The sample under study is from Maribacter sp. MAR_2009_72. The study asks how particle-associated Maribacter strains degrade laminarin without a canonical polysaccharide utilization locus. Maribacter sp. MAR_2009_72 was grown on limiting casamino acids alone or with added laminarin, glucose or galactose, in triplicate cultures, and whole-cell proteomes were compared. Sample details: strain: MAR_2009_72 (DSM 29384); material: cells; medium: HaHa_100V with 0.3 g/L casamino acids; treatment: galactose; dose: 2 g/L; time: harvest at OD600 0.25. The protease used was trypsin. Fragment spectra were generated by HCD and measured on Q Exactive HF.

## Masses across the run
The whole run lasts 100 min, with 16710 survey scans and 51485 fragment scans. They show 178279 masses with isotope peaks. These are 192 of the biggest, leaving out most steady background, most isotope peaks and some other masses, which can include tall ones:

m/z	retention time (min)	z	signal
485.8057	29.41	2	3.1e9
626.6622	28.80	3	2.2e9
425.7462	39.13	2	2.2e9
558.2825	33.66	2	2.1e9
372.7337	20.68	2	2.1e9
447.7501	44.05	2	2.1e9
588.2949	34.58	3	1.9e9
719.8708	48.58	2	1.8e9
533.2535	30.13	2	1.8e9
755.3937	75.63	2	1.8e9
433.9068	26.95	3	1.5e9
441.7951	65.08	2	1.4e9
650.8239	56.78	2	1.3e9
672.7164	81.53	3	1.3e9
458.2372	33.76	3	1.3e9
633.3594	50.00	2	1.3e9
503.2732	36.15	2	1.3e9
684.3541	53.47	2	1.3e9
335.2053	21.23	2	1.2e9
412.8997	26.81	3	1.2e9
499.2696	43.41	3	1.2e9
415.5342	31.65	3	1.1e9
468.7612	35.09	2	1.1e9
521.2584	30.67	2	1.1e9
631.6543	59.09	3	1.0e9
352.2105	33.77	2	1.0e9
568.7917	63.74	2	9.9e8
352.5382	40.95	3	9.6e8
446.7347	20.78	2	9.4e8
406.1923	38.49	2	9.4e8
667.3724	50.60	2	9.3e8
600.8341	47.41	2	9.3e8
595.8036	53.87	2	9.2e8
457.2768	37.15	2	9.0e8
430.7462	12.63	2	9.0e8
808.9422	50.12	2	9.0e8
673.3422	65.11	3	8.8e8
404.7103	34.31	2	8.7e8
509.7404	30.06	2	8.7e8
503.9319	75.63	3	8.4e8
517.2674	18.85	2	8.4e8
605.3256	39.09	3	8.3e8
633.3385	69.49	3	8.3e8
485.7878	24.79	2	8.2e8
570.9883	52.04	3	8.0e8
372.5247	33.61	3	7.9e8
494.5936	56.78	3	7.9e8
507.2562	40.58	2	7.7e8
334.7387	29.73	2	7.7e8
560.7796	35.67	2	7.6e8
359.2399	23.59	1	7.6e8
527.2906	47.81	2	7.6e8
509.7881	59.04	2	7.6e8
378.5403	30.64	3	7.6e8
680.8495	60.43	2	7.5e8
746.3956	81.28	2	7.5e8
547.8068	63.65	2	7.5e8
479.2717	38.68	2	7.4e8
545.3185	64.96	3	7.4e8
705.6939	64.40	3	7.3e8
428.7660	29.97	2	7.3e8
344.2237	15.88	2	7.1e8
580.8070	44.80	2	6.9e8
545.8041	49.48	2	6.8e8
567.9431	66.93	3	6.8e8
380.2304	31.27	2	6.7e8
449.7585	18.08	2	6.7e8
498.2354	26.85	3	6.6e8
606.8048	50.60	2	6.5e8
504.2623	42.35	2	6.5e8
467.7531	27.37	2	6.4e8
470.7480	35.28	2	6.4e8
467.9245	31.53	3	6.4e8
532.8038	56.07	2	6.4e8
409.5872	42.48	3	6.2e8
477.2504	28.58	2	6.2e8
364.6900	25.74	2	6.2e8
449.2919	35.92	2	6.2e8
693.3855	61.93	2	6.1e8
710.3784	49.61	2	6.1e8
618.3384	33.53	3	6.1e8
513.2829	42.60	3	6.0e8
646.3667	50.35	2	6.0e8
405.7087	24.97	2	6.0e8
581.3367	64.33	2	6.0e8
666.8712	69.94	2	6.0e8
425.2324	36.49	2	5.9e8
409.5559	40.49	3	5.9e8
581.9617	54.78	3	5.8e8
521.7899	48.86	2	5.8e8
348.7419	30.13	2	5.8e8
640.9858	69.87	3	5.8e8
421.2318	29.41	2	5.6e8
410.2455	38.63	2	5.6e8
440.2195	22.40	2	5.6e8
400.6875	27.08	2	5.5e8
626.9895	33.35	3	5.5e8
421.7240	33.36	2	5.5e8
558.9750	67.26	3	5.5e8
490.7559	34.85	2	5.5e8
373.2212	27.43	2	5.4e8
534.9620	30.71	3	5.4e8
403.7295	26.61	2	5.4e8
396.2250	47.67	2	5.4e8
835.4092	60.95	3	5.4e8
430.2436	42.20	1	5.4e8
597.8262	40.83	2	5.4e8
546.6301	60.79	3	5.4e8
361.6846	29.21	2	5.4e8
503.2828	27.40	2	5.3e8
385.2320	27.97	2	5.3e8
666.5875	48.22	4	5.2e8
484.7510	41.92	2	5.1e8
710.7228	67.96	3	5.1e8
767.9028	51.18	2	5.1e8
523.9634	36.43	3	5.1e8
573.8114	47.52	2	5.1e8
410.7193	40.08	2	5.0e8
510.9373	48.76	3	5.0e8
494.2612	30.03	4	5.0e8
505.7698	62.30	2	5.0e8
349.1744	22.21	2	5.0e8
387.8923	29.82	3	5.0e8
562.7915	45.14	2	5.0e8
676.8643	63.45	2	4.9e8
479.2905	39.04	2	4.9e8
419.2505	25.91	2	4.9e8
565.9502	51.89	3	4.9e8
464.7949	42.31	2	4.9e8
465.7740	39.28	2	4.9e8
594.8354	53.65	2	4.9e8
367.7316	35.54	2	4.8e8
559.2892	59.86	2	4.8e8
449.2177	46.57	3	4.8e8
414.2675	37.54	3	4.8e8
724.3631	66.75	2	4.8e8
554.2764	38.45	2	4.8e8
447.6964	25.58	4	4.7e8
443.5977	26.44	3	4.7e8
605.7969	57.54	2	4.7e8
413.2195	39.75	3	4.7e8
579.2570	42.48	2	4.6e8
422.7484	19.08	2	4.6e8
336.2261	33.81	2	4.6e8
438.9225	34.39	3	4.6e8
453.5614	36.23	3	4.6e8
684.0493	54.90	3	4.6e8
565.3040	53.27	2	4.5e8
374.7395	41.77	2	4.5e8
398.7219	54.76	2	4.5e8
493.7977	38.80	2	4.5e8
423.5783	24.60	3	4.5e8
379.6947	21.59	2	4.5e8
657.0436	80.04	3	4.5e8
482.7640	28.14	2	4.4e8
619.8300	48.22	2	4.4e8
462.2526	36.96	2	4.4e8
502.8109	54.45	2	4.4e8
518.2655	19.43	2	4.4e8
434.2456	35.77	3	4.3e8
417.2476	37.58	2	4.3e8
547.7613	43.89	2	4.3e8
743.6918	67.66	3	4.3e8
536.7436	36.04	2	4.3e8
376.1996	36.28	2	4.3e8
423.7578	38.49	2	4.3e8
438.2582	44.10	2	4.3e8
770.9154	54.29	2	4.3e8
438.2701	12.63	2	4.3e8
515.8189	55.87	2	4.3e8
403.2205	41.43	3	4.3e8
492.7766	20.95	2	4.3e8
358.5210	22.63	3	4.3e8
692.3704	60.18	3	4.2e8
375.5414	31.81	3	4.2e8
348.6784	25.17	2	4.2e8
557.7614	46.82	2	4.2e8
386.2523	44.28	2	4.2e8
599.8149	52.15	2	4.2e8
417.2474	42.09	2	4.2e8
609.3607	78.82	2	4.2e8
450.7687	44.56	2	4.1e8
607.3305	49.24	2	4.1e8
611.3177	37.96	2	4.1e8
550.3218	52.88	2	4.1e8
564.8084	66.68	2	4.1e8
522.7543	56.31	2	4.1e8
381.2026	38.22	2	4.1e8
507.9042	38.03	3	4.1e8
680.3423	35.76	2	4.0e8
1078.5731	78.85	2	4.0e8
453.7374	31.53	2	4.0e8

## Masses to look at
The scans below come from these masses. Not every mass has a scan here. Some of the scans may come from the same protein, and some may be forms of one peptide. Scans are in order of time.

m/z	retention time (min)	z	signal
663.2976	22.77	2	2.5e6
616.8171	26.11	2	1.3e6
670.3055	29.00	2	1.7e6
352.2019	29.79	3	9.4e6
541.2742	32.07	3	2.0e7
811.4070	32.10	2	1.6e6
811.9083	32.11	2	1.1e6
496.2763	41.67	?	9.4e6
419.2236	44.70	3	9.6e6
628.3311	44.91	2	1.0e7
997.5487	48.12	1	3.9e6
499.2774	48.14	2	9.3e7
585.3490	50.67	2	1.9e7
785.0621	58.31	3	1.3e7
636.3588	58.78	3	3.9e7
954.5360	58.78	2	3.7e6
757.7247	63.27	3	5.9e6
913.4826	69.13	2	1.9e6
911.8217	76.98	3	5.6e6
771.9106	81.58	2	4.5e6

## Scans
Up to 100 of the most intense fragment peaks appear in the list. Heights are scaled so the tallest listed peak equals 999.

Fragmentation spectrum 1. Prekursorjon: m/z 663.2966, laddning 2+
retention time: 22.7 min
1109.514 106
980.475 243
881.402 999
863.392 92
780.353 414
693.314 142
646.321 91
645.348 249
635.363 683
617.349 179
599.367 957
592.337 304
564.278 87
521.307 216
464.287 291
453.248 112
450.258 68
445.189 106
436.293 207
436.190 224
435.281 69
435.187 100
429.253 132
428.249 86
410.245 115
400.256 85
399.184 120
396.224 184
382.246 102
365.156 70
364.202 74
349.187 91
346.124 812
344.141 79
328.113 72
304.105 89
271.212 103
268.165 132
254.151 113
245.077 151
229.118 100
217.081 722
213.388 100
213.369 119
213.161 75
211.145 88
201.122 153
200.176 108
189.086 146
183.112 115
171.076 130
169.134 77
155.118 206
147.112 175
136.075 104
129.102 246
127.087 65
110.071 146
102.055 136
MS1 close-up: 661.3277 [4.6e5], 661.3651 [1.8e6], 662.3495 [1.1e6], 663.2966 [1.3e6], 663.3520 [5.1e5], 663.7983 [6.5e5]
Top candidate: TDEVTSENTAMK [very strong, 99%]
Peak labels:
102.055  E immonium
129.102  y1-H2O
147.112  y1
189.086  a2
217.081  b2
328.113  b3-H2O
344.141  internal DEV
346.124  b3
349.187  y3
445.189  b4
564.278  y5
693.314  y6
780.353  y7
863.392  y8-H2O
881.402  y8
980.475  y9
1109.514  y10

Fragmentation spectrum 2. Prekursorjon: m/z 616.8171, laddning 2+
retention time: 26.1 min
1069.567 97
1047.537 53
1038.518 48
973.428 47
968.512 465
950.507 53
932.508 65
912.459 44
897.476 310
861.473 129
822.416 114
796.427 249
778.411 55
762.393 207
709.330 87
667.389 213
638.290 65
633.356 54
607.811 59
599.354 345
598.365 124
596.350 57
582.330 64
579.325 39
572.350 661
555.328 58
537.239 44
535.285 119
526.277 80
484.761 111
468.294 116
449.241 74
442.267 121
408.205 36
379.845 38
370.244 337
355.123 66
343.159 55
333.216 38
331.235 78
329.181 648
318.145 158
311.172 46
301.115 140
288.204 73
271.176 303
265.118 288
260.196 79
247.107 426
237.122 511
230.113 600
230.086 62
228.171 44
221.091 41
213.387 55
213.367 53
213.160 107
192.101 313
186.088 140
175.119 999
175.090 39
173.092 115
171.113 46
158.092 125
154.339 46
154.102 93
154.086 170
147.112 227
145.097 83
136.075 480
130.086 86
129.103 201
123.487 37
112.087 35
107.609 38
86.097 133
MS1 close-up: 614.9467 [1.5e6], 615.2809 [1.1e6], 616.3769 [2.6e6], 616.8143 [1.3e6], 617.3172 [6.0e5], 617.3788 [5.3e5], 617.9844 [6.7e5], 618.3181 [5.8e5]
Top candidate: YTATEAQHAIK [very strong, 99%]
Peak labels:
86.097  L/I immonium
129.103  y1-H2O
130.086  y1-NH3
136.075  Y immonium
147.112  y1
237.122  a2
247.107  b2-H2O
260.196  y2
265.118  b2
318.145  b3-H2O
331.235  y3
449.241  y8++
468.294  y4
484.761  y9++
526.277  y10-H2O++
535.285  y10++
579.325  y5-NH3
596.350  y5
607.811  precursor-H2O++
667.389  y6
778.411  y7-H2O
796.427  y7
897.476  y8
950.507  y9-H2O
968.512  y9
973.428  b9
1069.567  y10

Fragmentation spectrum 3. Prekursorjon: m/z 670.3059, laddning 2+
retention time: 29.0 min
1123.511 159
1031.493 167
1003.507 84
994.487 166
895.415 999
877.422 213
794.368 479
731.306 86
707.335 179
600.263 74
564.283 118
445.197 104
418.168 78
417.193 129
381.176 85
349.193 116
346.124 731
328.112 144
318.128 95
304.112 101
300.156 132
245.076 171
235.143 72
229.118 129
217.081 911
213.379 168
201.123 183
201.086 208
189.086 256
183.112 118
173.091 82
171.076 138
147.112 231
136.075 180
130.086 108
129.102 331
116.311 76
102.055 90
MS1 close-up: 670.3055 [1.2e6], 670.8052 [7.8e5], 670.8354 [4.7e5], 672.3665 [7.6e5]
Compared with scan 1, the neutral mass is about 14.02 Da heavier. The peaks in common include scan 1's b2, b3, b4, y1, y3 and y5. Shifted by that mass: that scan's y6 to 707.335, y7 to 794.368, y8 to 895.415, y9 to 994.487, y10 to 1123.511.
Top candidate: TDEVTSE(me)NTAMK [strong, 90%]
Peak labels:
102.055  E immonium
129.102  y1-H2O
130.086  y1-NH3
147.112  y1
173.091  internal TA
183.112  internal VT-H2O
189.086  a2
201.123  internal VT
217.081  b2
229.118  internal EV
245.076  internal DE
318.128  a3
328.112  b3-H2O
346.124  b3
349.193  y3
445.197  b4
564.283  y5
707.335  y6
794.368  y7
877.422  y8-H2O
895.415  y8
994.487  y9
1123.511  y10

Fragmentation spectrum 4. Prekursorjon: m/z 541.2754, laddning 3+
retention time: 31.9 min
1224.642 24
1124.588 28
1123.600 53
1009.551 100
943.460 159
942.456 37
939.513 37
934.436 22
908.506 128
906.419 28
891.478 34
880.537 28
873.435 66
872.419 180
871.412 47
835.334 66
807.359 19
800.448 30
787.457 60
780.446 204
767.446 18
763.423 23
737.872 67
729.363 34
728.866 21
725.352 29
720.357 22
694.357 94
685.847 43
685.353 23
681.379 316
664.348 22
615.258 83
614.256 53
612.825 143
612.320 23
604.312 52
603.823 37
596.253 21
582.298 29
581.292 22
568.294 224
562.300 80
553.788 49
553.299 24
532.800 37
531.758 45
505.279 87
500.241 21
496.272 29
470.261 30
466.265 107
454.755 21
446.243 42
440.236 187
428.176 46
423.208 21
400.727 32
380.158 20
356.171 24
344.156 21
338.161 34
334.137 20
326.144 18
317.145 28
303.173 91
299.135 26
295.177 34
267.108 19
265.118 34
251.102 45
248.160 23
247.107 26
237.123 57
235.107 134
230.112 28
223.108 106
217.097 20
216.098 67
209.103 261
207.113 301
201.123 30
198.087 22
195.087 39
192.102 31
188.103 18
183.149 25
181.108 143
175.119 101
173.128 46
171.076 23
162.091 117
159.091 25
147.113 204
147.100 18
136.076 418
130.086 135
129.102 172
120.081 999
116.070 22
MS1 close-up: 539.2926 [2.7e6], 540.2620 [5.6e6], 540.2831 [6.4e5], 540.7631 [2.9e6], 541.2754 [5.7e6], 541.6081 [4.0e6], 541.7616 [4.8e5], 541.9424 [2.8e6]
Top candidate: FSYTNTQVLQHQR [very strong, 99%]
Peak labels:
120.081  F immonium
136.076  Y immonium
175.119  y1
188.103  internal TN-CO
198.087  internal TN-H2O
207.113  a2
216.098  internal TN
217.097  b2-H2O
223.108  internal SY-CO
230.112  internal TQ
235.107  b2
237.123  internal YT-CO
247.107  internal YT-H2O
251.102  internal SY
265.118  internal YT
299.135  internal TNT-H2O
303.173  y2
317.145  internal TNT
326.144  internal NTQ-H2O
344.156  internal NTQ
380.158  b3-H2O
423.208  y3-NH3
440.236  y3
446.243  y7-NH3++
454.755  y7++
496.272  y8-H2O++
505.279  y8++
553.299  y9-H2O++
553.788  y9-NH3++
562.300  y9++
568.294  y4
603.823  y10-H2O++
604.312  y10-NH3++
612.825  y10++
664.348  y5-NH3
681.379  y5
685.353  y11-H2O++
685.847  y11-NH3++
694.357  y11++
728.866  y12-H2O++
729.363  y12-NH3++
737.872  y12++
763.423  y6-NH3
780.446  y6
891.478  y7-NH3
908.506  y7
1009.551  y8
1123.600  y9
1224.642  y10

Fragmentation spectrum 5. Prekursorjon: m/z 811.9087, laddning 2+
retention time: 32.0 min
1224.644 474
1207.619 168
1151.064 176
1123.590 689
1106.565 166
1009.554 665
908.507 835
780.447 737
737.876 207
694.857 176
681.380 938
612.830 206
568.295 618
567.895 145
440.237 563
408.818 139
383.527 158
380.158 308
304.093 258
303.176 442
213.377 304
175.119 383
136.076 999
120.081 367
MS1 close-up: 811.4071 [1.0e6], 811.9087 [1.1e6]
Top candidate: FSYTNTQVLQHQR via the M+1 peak [very strong, 99%]
Peak labels:
120.081  F immonium
136.076  Y immonium
175.119  y1
303.176  y2
380.158  b3-H2O
440.237  y3
568.295  y4
612.830  y10++
681.380  y5
737.876  y12++
780.447  y6
908.507  y7
1009.554  y8
1106.565  y9-NH3
1123.590  y9
1207.619  y10-NH3
1224.644  y10

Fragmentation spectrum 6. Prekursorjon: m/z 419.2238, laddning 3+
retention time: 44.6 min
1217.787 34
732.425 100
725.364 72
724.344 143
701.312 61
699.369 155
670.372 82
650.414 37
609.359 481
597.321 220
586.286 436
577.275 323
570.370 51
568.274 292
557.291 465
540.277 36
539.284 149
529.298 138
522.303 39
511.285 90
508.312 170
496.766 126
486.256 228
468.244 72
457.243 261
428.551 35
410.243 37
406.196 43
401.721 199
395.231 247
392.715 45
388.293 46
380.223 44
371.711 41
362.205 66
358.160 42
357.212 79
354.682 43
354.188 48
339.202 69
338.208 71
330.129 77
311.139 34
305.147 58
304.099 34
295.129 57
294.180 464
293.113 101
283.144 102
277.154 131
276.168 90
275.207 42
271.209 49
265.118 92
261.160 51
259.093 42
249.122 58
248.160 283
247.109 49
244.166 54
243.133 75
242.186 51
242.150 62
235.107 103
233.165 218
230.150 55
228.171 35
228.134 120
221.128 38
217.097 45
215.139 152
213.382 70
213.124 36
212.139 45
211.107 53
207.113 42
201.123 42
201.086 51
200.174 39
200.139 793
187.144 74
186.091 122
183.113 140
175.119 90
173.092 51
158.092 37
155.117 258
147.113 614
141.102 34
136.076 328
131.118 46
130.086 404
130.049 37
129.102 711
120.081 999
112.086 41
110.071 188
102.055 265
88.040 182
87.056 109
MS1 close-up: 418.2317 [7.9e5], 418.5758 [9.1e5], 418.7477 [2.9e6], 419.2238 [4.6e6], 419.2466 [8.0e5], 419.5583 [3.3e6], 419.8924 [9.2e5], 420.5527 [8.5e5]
Top candidate: KVEEALEYFK [very strong, 99%]
Peak labels:
102.055  E immonium
120.081  F immonium
129.102  y1-H2O
130.086  y1-NH3
136.076  Y immonium
147.113  y1
200.174  a2
228.171  b2
276.168  y2-H2O
277.154  y2-NH3
294.180  y2
330.129  internal EEA
339.202  b3-H2O
357.212  b3
358.160  internal VEE
406.196  internal LEY
457.243  y3
468.244  b4-H2O
486.256  b4
529.298  a5
539.284  b5-H2O
557.291  b5
568.274  y4-H2O
586.286  y4
670.372  b6
699.369  y5

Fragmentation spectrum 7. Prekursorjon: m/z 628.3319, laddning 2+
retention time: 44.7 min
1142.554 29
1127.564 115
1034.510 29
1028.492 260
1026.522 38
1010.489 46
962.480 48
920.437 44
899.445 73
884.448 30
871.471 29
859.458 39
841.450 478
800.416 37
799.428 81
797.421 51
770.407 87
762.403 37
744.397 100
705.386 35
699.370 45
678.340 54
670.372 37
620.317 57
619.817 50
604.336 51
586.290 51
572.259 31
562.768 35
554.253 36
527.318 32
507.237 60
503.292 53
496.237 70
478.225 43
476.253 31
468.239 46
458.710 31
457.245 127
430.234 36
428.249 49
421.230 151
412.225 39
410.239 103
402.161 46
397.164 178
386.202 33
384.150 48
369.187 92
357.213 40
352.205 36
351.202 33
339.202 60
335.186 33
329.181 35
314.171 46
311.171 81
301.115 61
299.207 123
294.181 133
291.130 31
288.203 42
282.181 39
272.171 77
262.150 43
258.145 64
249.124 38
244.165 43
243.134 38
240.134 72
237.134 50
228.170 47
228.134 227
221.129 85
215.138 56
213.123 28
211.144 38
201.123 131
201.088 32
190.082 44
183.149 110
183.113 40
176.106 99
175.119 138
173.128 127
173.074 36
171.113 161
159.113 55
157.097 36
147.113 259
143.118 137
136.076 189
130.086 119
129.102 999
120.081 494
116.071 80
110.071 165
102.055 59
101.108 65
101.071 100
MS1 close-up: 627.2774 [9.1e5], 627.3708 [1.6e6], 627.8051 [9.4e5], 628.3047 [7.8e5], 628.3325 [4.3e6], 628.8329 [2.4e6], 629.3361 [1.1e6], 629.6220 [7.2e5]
Same neutral mass as scan 6, at another charge and at about the same time. The peaks in common include scan 6's b2, b3, b6, y1, y2, y3, y4 and y5.
Top candidate: KVEEALEYFK [very strong, 99%]
Peak labels:
101.108  a1
102.055  E immonium
120.081  F immonium
129.102  y1-H2O
130.086  y1-NH3
136.076  Y immonium
147.113  y1
211.144  b2-NH3
228.170  b2
294.181  y2
314.171  internal EAL
339.202  b3-H2O
357.213  b3
457.245  y3
468.239  b4-H2O
586.290  y4
619.817  precursor-NH3++
620.317  precursor-NH3++ 13C
670.372  b6
699.370  y5
770.407  y6
899.445  y7
962.480  b8
1010.489  y8-H2O
1028.492  y8
1127.564  y9

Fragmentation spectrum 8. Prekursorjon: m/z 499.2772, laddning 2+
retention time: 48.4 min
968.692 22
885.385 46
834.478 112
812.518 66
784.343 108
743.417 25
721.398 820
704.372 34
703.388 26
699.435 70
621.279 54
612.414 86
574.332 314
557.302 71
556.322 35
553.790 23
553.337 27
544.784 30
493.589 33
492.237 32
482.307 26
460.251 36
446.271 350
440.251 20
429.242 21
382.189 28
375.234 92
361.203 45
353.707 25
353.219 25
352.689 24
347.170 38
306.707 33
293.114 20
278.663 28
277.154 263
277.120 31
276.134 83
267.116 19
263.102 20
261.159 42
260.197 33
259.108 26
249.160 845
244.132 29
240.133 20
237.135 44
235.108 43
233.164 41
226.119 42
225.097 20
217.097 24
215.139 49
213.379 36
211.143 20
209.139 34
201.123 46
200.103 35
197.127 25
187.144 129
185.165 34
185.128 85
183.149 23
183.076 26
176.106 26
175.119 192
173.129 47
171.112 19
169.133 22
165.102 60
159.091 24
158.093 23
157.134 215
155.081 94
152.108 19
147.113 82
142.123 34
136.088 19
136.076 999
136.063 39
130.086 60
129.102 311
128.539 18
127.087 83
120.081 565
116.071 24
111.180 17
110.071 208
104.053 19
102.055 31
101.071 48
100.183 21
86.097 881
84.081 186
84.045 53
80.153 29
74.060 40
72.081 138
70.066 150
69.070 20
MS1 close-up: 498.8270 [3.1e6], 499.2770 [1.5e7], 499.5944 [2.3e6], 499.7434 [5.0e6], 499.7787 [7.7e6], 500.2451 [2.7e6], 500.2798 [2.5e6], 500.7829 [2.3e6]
Top candidate: YLFQASLR [very strong, 99%]
Peak labels:
84.045  Q-NH3 immonium
86.097  L/I immonium
101.071  Q immonium
120.081  F immonium
136.076  Y immonium
158.093  y1-NH3
173.129  internal SL-CO
175.119  y1
200.103  internal QA
201.123  internal SL
233.164  internal LF-CO
249.160  a2
261.159  internal LF
276.134  internal FQ
277.154  b2
278.663  y5-H2O++
347.170  internal FQA
352.689  y6-NH3++
361.203  y6++
375.234  y3
429.242  y4-NH3
446.271  y4
556.322  y5-H2O
557.302  y5-NH3
574.332  y5
703.388  y6-H2O
704.372  y6-NH3
721.398  y6
834.478  y7

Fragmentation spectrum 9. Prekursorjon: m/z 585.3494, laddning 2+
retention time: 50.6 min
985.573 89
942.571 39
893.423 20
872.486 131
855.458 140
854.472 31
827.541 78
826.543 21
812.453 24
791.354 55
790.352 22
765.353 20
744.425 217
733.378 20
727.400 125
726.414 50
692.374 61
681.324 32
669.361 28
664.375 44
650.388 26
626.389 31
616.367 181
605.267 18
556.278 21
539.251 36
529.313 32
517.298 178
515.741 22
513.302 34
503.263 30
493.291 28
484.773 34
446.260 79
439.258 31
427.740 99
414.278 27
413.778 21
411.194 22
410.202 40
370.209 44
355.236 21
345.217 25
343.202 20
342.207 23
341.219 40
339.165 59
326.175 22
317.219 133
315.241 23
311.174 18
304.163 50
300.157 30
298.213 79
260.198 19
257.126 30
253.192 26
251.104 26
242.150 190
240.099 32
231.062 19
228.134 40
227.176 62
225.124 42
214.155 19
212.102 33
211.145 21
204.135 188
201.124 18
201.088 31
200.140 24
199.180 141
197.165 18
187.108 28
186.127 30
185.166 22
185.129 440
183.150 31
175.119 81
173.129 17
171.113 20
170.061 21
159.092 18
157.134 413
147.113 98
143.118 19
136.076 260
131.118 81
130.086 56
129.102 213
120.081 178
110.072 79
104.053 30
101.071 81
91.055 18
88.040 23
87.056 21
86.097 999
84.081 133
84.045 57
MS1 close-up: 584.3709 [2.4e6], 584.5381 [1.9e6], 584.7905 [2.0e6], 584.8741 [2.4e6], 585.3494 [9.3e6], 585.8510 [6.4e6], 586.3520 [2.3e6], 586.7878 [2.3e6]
Top candidate: ALLQQVAEIGK [very strong, 99%]
Peak labels:
84.045  E-H2O immonium
84.081  K-NH3 immonium
86.097  L/I immonium
101.071  Q immonium
129.102  y1-H2O
130.086  y1-NH3
143.118  internal VA-CO
147.113  y1
157.134  a2
171.113  internal VA
185.129  b2
187.108  y2-NH3
199.180  internal LL-CO
200.140  internal QV-CO
201.088  internal AE
204.135  y2
214.155  internal LQ-CO
227.176  internal LL
228.134  internal QV
242.150  internal LQ
257.126  internal QQ
298.213  b3
300.157  internal VAE
317.219  y3
355.236  internal LLQ
370.209  internal LQQ
427.740  y8-H2O++
446.260  y4
484.773  y9-NH3++
493.291  y9++
517.298  y5
616.367  y6
726.414  y7-H2O
727.400  y7-NH3
744.425  y7
854.472  y8-H2O
855.458  y8-NH3
872.486  y8
985.573  y9

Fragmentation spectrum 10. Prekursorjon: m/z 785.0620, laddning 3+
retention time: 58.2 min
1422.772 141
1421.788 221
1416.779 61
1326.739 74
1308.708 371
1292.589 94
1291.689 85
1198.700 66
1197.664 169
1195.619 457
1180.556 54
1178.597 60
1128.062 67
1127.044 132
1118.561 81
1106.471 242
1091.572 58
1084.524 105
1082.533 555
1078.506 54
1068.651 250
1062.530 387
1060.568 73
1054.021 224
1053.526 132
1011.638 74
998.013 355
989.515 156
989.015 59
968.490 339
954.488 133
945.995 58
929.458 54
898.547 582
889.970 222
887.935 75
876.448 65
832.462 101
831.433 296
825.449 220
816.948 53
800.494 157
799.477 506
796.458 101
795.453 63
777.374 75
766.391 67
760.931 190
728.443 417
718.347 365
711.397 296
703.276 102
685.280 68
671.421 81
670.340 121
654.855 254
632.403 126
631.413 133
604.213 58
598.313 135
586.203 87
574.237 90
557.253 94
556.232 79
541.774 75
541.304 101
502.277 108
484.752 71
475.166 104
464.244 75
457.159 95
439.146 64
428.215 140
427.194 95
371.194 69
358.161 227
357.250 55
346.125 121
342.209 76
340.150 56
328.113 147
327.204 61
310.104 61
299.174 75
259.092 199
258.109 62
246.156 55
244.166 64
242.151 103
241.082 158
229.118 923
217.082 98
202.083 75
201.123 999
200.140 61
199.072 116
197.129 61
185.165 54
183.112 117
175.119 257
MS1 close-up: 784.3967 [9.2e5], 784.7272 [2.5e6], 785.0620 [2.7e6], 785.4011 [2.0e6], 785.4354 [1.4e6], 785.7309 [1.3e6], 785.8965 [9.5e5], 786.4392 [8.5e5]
Top candidate: VEESEEEVILLNHLSEQQAR via the M+1 peak [very strong, 99%]
Peak labels:
175.119  y1
199.072  internal ES-H2O
201.123  a2
217.082  internal ES
229.118  b2
241.082  internal EE-H2O
246.156  y2
258.109  internal EQ
259.092  internal EE
328.113  internal EES-H2O
340.150  b3-H2O
346.125  internal EES
358.161  b3
475.166  internal EESE
484.752  y8++
502.277  y4
541.774  y9++
556.232  b5-H2O
574.237  b5
598.313  y10++
654.855  y11++
703.276  b6
711.397  y12++
718.347  y6
760.931  y13++
816.948  y14-NH3++
825.449  y14++
831.433  y7
889.970  y15++
954.488  y16++
968.490  y8
989.015  y17-H2O++
989.515  y17-H2O++ 13C
998.013  y17++
1053.526  y18-H2O++
1054.021  b18++
1062.530  y18++
1082.533  y9
1127.044  y19++
1178.597  y10-NH3
1195.619  y10
1291.689  y11-NH3
1308.708  y11
1421.788  y12

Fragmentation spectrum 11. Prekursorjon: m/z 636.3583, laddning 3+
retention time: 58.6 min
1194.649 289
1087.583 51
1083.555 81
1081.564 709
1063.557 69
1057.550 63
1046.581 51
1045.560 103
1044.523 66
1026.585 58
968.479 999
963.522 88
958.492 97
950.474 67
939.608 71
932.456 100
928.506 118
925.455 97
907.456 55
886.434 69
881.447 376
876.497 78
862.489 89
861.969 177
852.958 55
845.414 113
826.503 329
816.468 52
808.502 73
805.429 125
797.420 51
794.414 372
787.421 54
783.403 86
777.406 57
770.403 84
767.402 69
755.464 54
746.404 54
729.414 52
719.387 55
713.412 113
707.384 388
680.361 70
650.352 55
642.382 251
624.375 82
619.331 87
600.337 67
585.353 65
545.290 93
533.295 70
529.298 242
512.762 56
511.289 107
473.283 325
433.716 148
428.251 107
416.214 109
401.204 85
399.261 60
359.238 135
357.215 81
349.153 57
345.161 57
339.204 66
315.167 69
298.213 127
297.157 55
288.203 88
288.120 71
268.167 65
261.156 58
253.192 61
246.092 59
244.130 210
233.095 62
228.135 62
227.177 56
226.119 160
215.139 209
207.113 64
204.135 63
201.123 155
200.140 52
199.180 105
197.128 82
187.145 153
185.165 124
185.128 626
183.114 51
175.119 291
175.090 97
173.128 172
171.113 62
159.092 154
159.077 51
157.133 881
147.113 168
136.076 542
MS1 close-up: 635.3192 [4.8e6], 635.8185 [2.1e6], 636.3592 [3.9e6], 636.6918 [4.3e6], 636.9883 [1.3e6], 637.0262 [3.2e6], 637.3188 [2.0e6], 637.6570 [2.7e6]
Top candidate: ALLTADKIISSSAYNALR [very strong, 99%]
Peak labels:
136.076  Y immonium
157.133  a2
159.077  internal SA
173.128  internal IS-CO
175.119  y1
183.114  internal IS-H2O
185.128  b2
187.145  internal LT-CO
197.128  internal LT-H2O
199.180  internal LL-CO
201.123  internal IS
215.139  internal LT
227.177  internal LL
244.130  internal DK
288.120  internal TAD
288.203  y2
298.213  b3
315.167  internal ADK
349.153  internal AYN
357.215  b7++
359.238  y3
399.261  b4
401.204  internal LTAD
416.214  internal TADK
428.251  internal ADKI
473.283  y4
707.384  y6
713.412  b7
719.387  y13++
794.414  y7
805.429  y15++
826.503  b8
861.969  y16++
881.447  y8
950.474  y9-H2O
968.479  y9
1063.557  y10-H2O
1081.564  y10
1194.649  y11

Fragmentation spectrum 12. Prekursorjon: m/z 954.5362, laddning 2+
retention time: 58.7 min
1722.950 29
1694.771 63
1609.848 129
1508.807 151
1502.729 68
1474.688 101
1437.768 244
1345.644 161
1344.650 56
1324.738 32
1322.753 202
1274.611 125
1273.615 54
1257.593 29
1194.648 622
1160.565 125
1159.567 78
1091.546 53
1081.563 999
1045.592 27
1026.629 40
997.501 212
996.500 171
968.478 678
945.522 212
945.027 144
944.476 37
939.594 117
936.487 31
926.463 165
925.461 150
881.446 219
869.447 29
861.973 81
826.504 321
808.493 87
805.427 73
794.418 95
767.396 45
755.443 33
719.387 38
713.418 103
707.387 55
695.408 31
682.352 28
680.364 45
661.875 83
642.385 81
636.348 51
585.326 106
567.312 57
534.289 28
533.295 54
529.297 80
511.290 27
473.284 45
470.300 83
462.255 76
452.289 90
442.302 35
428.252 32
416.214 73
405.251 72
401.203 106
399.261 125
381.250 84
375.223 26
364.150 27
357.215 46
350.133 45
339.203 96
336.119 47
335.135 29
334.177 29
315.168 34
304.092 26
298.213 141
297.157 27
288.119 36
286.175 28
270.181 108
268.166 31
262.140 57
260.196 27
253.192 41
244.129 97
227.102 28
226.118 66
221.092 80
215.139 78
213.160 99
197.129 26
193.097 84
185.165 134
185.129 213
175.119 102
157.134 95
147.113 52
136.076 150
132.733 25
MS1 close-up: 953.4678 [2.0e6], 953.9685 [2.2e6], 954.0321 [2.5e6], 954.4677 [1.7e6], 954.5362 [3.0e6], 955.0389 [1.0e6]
Top candidate: ALLTADKIISSSAYNALR via the M+1 peak [very strong, 99%]
Peak labels:
136.076  Y immonium
157.134  a2
175.119  y1
185.129  b2
197.129  internal LT-H2O
215.139  internal LT
244.129  internal DK
268.166  internal LTA-H2O
286.175  internal LTA
288.119  internal TAD
298.213  b3
315.168  internal ADK
357.215  internal DKI
381.250  b4-H2O
399.261  b4
401.203  internal LTAD
416.214  internal TADK
428.252  internal ADKI
442.302  a5
452.289  b5-H2O
470.300  b5
473.284  y4
567.312  b6-H2O
585.326  b6
636.348  y5
661.875  y12++
695.408  b7-H2O
707.387  y6
713.418  b7
719.387  y13++
794.418  y7
805.427  y15++
808.493  b8-H2O
826.504  b8
861.973  y16++
881.446  y8
939.594  b9
945.027  precursor-H2O++
945.522  precursor-NH3++
968.478  y9
1026.629  b10
1081.563  y10
1194.648  y11
1322.753  y12
1437.768  y13
1508.807  y14
1609.848  y15
1722.950  y16

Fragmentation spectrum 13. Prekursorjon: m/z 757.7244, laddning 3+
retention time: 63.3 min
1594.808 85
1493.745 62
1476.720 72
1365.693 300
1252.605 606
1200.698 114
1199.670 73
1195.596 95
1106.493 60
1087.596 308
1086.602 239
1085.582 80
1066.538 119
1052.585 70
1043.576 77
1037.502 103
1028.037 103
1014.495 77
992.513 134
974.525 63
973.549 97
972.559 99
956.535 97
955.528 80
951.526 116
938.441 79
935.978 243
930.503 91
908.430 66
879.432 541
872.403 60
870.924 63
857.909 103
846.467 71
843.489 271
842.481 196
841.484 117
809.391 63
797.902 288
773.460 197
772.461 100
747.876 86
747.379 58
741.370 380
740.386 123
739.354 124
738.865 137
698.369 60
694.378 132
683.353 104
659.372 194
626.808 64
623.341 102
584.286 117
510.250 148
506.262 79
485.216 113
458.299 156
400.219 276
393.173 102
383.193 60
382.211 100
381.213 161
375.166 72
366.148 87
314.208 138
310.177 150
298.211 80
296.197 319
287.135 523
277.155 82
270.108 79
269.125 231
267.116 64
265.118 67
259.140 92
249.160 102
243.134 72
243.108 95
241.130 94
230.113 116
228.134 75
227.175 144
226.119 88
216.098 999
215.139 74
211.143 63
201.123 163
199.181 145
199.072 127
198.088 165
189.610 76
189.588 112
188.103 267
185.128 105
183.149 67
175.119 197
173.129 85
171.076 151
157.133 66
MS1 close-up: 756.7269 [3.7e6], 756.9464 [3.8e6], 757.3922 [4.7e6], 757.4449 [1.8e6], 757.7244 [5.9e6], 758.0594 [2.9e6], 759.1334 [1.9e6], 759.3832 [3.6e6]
Top candidate: NTALIYTQLGQ(deam)DEKALEAYK via the M+1 peak [strong, 90%]
Peak labels:
157.133  internal AL-CO
185.128  internal AL
188.103  a2
198.088  b2-H2O
199.072  b2-NH3
199.181  internal LI-CO
215.139  internal LE-CO
216.098  b2
227.175  internal LI
230.113  internal TQ
243.134  internal LE
249.160  internal IY-CO
259.140  a3
265.118  internal YT
269.125  b3-H2O
270.108  b3-NH3
277.155  internal IY
287.135  b3
298.211  internal ALI
310.177  y2
381.213  y3
382.211  b4-H2O
383.193  b4-NH3
400.219  b4
506.262  internal IYTQ
510.250  y4
623.341  y5
626.808  y11++
683.353  y12++
694.378  y6
738.865  y13-NH3++
747.379  y13++
747.876  y13++ 13C
797.902  y14++
870.924  y15-NH3++
879.432  y15++
935.978  y16++
951.526  y8
992.513  y17++
1028.037  y18++
1066.538  y9
1195.596  y10
1252.605  y11
1365.693  y12
1476.720  y13-NH3
1493.745  y13
1594.808  y14

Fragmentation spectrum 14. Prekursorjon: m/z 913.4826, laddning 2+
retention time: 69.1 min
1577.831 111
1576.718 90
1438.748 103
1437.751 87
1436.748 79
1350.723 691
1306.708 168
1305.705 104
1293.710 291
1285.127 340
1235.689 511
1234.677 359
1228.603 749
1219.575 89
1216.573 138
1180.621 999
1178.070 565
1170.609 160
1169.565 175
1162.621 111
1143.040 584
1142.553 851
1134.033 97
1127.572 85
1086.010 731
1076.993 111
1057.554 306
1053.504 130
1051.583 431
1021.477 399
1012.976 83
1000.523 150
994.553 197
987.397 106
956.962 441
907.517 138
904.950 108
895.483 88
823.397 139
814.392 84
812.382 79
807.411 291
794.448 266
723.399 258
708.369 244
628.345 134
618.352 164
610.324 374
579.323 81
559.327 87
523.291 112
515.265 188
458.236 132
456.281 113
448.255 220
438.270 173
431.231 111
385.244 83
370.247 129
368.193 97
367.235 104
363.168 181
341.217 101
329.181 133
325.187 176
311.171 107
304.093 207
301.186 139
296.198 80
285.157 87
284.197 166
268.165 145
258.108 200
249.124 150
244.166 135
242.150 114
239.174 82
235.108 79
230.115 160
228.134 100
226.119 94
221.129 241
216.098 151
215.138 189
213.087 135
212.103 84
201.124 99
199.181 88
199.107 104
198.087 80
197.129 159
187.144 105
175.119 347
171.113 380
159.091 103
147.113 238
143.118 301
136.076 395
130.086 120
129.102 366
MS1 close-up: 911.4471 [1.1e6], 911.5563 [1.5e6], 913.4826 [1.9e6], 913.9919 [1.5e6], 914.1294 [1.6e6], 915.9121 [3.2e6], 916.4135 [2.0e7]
Top candidate: FTGGLGLEGSLALSNYVK [strong, 90%]
Peak labels:
129.102  y1-H2O
130.086  y1-NH3
136.076  Y immonium
147.113  y1
198.087  internal TGG-H2O
216.098  internal TGG
221.129  a2
228.134  internal GGL
249.124  b2
284.197  internal LGL
285.157  internal GGLG
329.181  internal TGGL
341.217  internal GLGL
363.168  b4
385.244  internal SLAL
458.236  b5-H2O
515.265  b6-H2O
523.291  y4
610.324  y5
628.345  b7-H2O
723.399  y6
794.448  y7
907.517  y8
994.553  y9
1051.583  y10
1162.621  y11-H2O
1180.621  y11
1293.710  y12
1350.723  y13
1577.831  y16

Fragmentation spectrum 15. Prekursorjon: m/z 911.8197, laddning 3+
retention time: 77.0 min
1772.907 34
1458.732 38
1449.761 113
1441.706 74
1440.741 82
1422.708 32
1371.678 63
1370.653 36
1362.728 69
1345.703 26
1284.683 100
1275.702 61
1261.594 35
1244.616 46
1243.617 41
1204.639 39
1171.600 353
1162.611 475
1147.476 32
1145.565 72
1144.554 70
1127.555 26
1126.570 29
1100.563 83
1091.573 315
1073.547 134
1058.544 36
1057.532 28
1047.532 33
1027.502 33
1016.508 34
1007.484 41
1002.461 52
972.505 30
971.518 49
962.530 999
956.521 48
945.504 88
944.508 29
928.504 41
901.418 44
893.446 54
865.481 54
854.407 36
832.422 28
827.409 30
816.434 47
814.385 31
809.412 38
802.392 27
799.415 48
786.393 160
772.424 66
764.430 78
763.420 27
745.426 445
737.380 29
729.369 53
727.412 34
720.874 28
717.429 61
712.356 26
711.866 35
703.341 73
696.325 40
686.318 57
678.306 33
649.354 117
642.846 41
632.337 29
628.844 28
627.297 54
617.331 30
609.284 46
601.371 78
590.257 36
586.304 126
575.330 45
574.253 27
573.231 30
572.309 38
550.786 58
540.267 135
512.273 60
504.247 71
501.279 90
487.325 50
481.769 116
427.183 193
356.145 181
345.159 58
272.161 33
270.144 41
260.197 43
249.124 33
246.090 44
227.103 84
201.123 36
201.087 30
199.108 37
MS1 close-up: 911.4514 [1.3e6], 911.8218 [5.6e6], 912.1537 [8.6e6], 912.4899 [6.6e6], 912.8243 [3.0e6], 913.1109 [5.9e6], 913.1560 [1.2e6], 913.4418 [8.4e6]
Top candidate: KIAFDGIPEEAISSLAEPTYNNLLK [very strong, 99%]
Peak labels:
199.108  internal PT
201.087  internal EA
201.123  internal IS
227.103  internal PE
260.197  y2
272.161  internal AIS
356.145  internal PEE
427.183  internal PEEA
481.769  y8++
487.325  y4
540.267  internal PEEAI
550.786  b10++
586.304  b11++
590.257  internal PTYNN
601.371  y5
627.297  internal PEEAIS
632.337  b6
642.846  b12++
703.341  internal PTYNNL
717.429  a7
720.874  b14-H2O++
727.412  b7-H2O
745.426  b7
764.430  y6
865.481  y7
945.504  y8-NH3
962.530  y8
971.518  b9
1091.573  y9
1100.563  b10
1162.611  y10
1171.600  b11
1275.702  y11
1284.683  b12
1345.703  y12-NH3
1362.728  y12
1440.741  b14-H2O
1449.761  y13

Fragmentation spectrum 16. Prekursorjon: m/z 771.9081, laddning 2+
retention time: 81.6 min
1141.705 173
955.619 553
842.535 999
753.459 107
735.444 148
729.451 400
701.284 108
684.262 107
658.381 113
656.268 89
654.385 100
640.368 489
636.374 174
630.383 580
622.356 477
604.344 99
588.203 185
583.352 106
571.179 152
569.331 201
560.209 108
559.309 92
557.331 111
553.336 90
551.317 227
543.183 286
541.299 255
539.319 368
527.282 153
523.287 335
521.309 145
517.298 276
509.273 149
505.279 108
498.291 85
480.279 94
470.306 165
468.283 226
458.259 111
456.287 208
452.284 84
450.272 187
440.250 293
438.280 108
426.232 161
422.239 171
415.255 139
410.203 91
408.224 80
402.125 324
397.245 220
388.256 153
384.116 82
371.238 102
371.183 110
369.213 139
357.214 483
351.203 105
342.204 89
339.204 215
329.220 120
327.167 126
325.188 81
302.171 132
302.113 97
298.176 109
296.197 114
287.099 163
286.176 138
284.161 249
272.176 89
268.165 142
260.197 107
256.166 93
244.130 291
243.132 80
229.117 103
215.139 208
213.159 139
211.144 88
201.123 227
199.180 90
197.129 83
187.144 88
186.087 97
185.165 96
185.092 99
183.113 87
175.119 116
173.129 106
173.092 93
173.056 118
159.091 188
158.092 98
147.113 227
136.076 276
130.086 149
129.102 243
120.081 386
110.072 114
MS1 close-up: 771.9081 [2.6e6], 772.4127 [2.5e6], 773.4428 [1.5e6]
Top candidate: DGNDWILVLEQLK [strong, 90%]
Peak labels:
129.102  y1-H2O
130.086  y1-NH3
147.113  y1
159.091  W immonium
173.056  b2
260.197  y2
287.099  b3
342.204  internal VLE
384.116  b4-H2O
388.256  y3
402.125  b4
517.298  y4
560.209  a5
571.179  b5-NH3
588.203  b5
630.383  y5
684.262  b6-NH3
701.284  b6
729.451  y6
842.535  y7
955.619  y8
1141.705  y9

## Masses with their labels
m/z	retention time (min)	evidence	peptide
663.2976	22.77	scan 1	TDEVTSENTAMK
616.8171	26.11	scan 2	YTATEAQHAIK
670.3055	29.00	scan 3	TDEVTSE(me)NTAMK
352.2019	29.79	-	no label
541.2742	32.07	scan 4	FSYTNTQVLQHQR
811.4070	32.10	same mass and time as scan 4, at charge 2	FSYTNTQVLQHQR
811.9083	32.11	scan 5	FSYTNTQVLQHQR via the M+1 peak
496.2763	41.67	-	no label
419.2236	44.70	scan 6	KVEEALEYFK
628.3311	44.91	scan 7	KVEEALEYFK
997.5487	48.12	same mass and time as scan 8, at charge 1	YLFQASLR
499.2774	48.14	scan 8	YLFQASLR
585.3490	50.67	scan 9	ALLQQVAEIGK
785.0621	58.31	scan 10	VEESEEEVILLNHLSEQQAR via the M+1 peak
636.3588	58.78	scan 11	ALLTADKIISSSAYNALR
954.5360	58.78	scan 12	ALLTADKIISSSAYNALR via the M+1 peak
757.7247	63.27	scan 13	NTALIYTQLGQ(deam)DEKALEAYK via the M+1 peak
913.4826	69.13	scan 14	FTGGLGLEGSLALSNYVK
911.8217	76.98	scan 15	KIAFDGIPEEAISSLAEPTYNNLLK
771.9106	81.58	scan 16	DGNDWILVLEQLK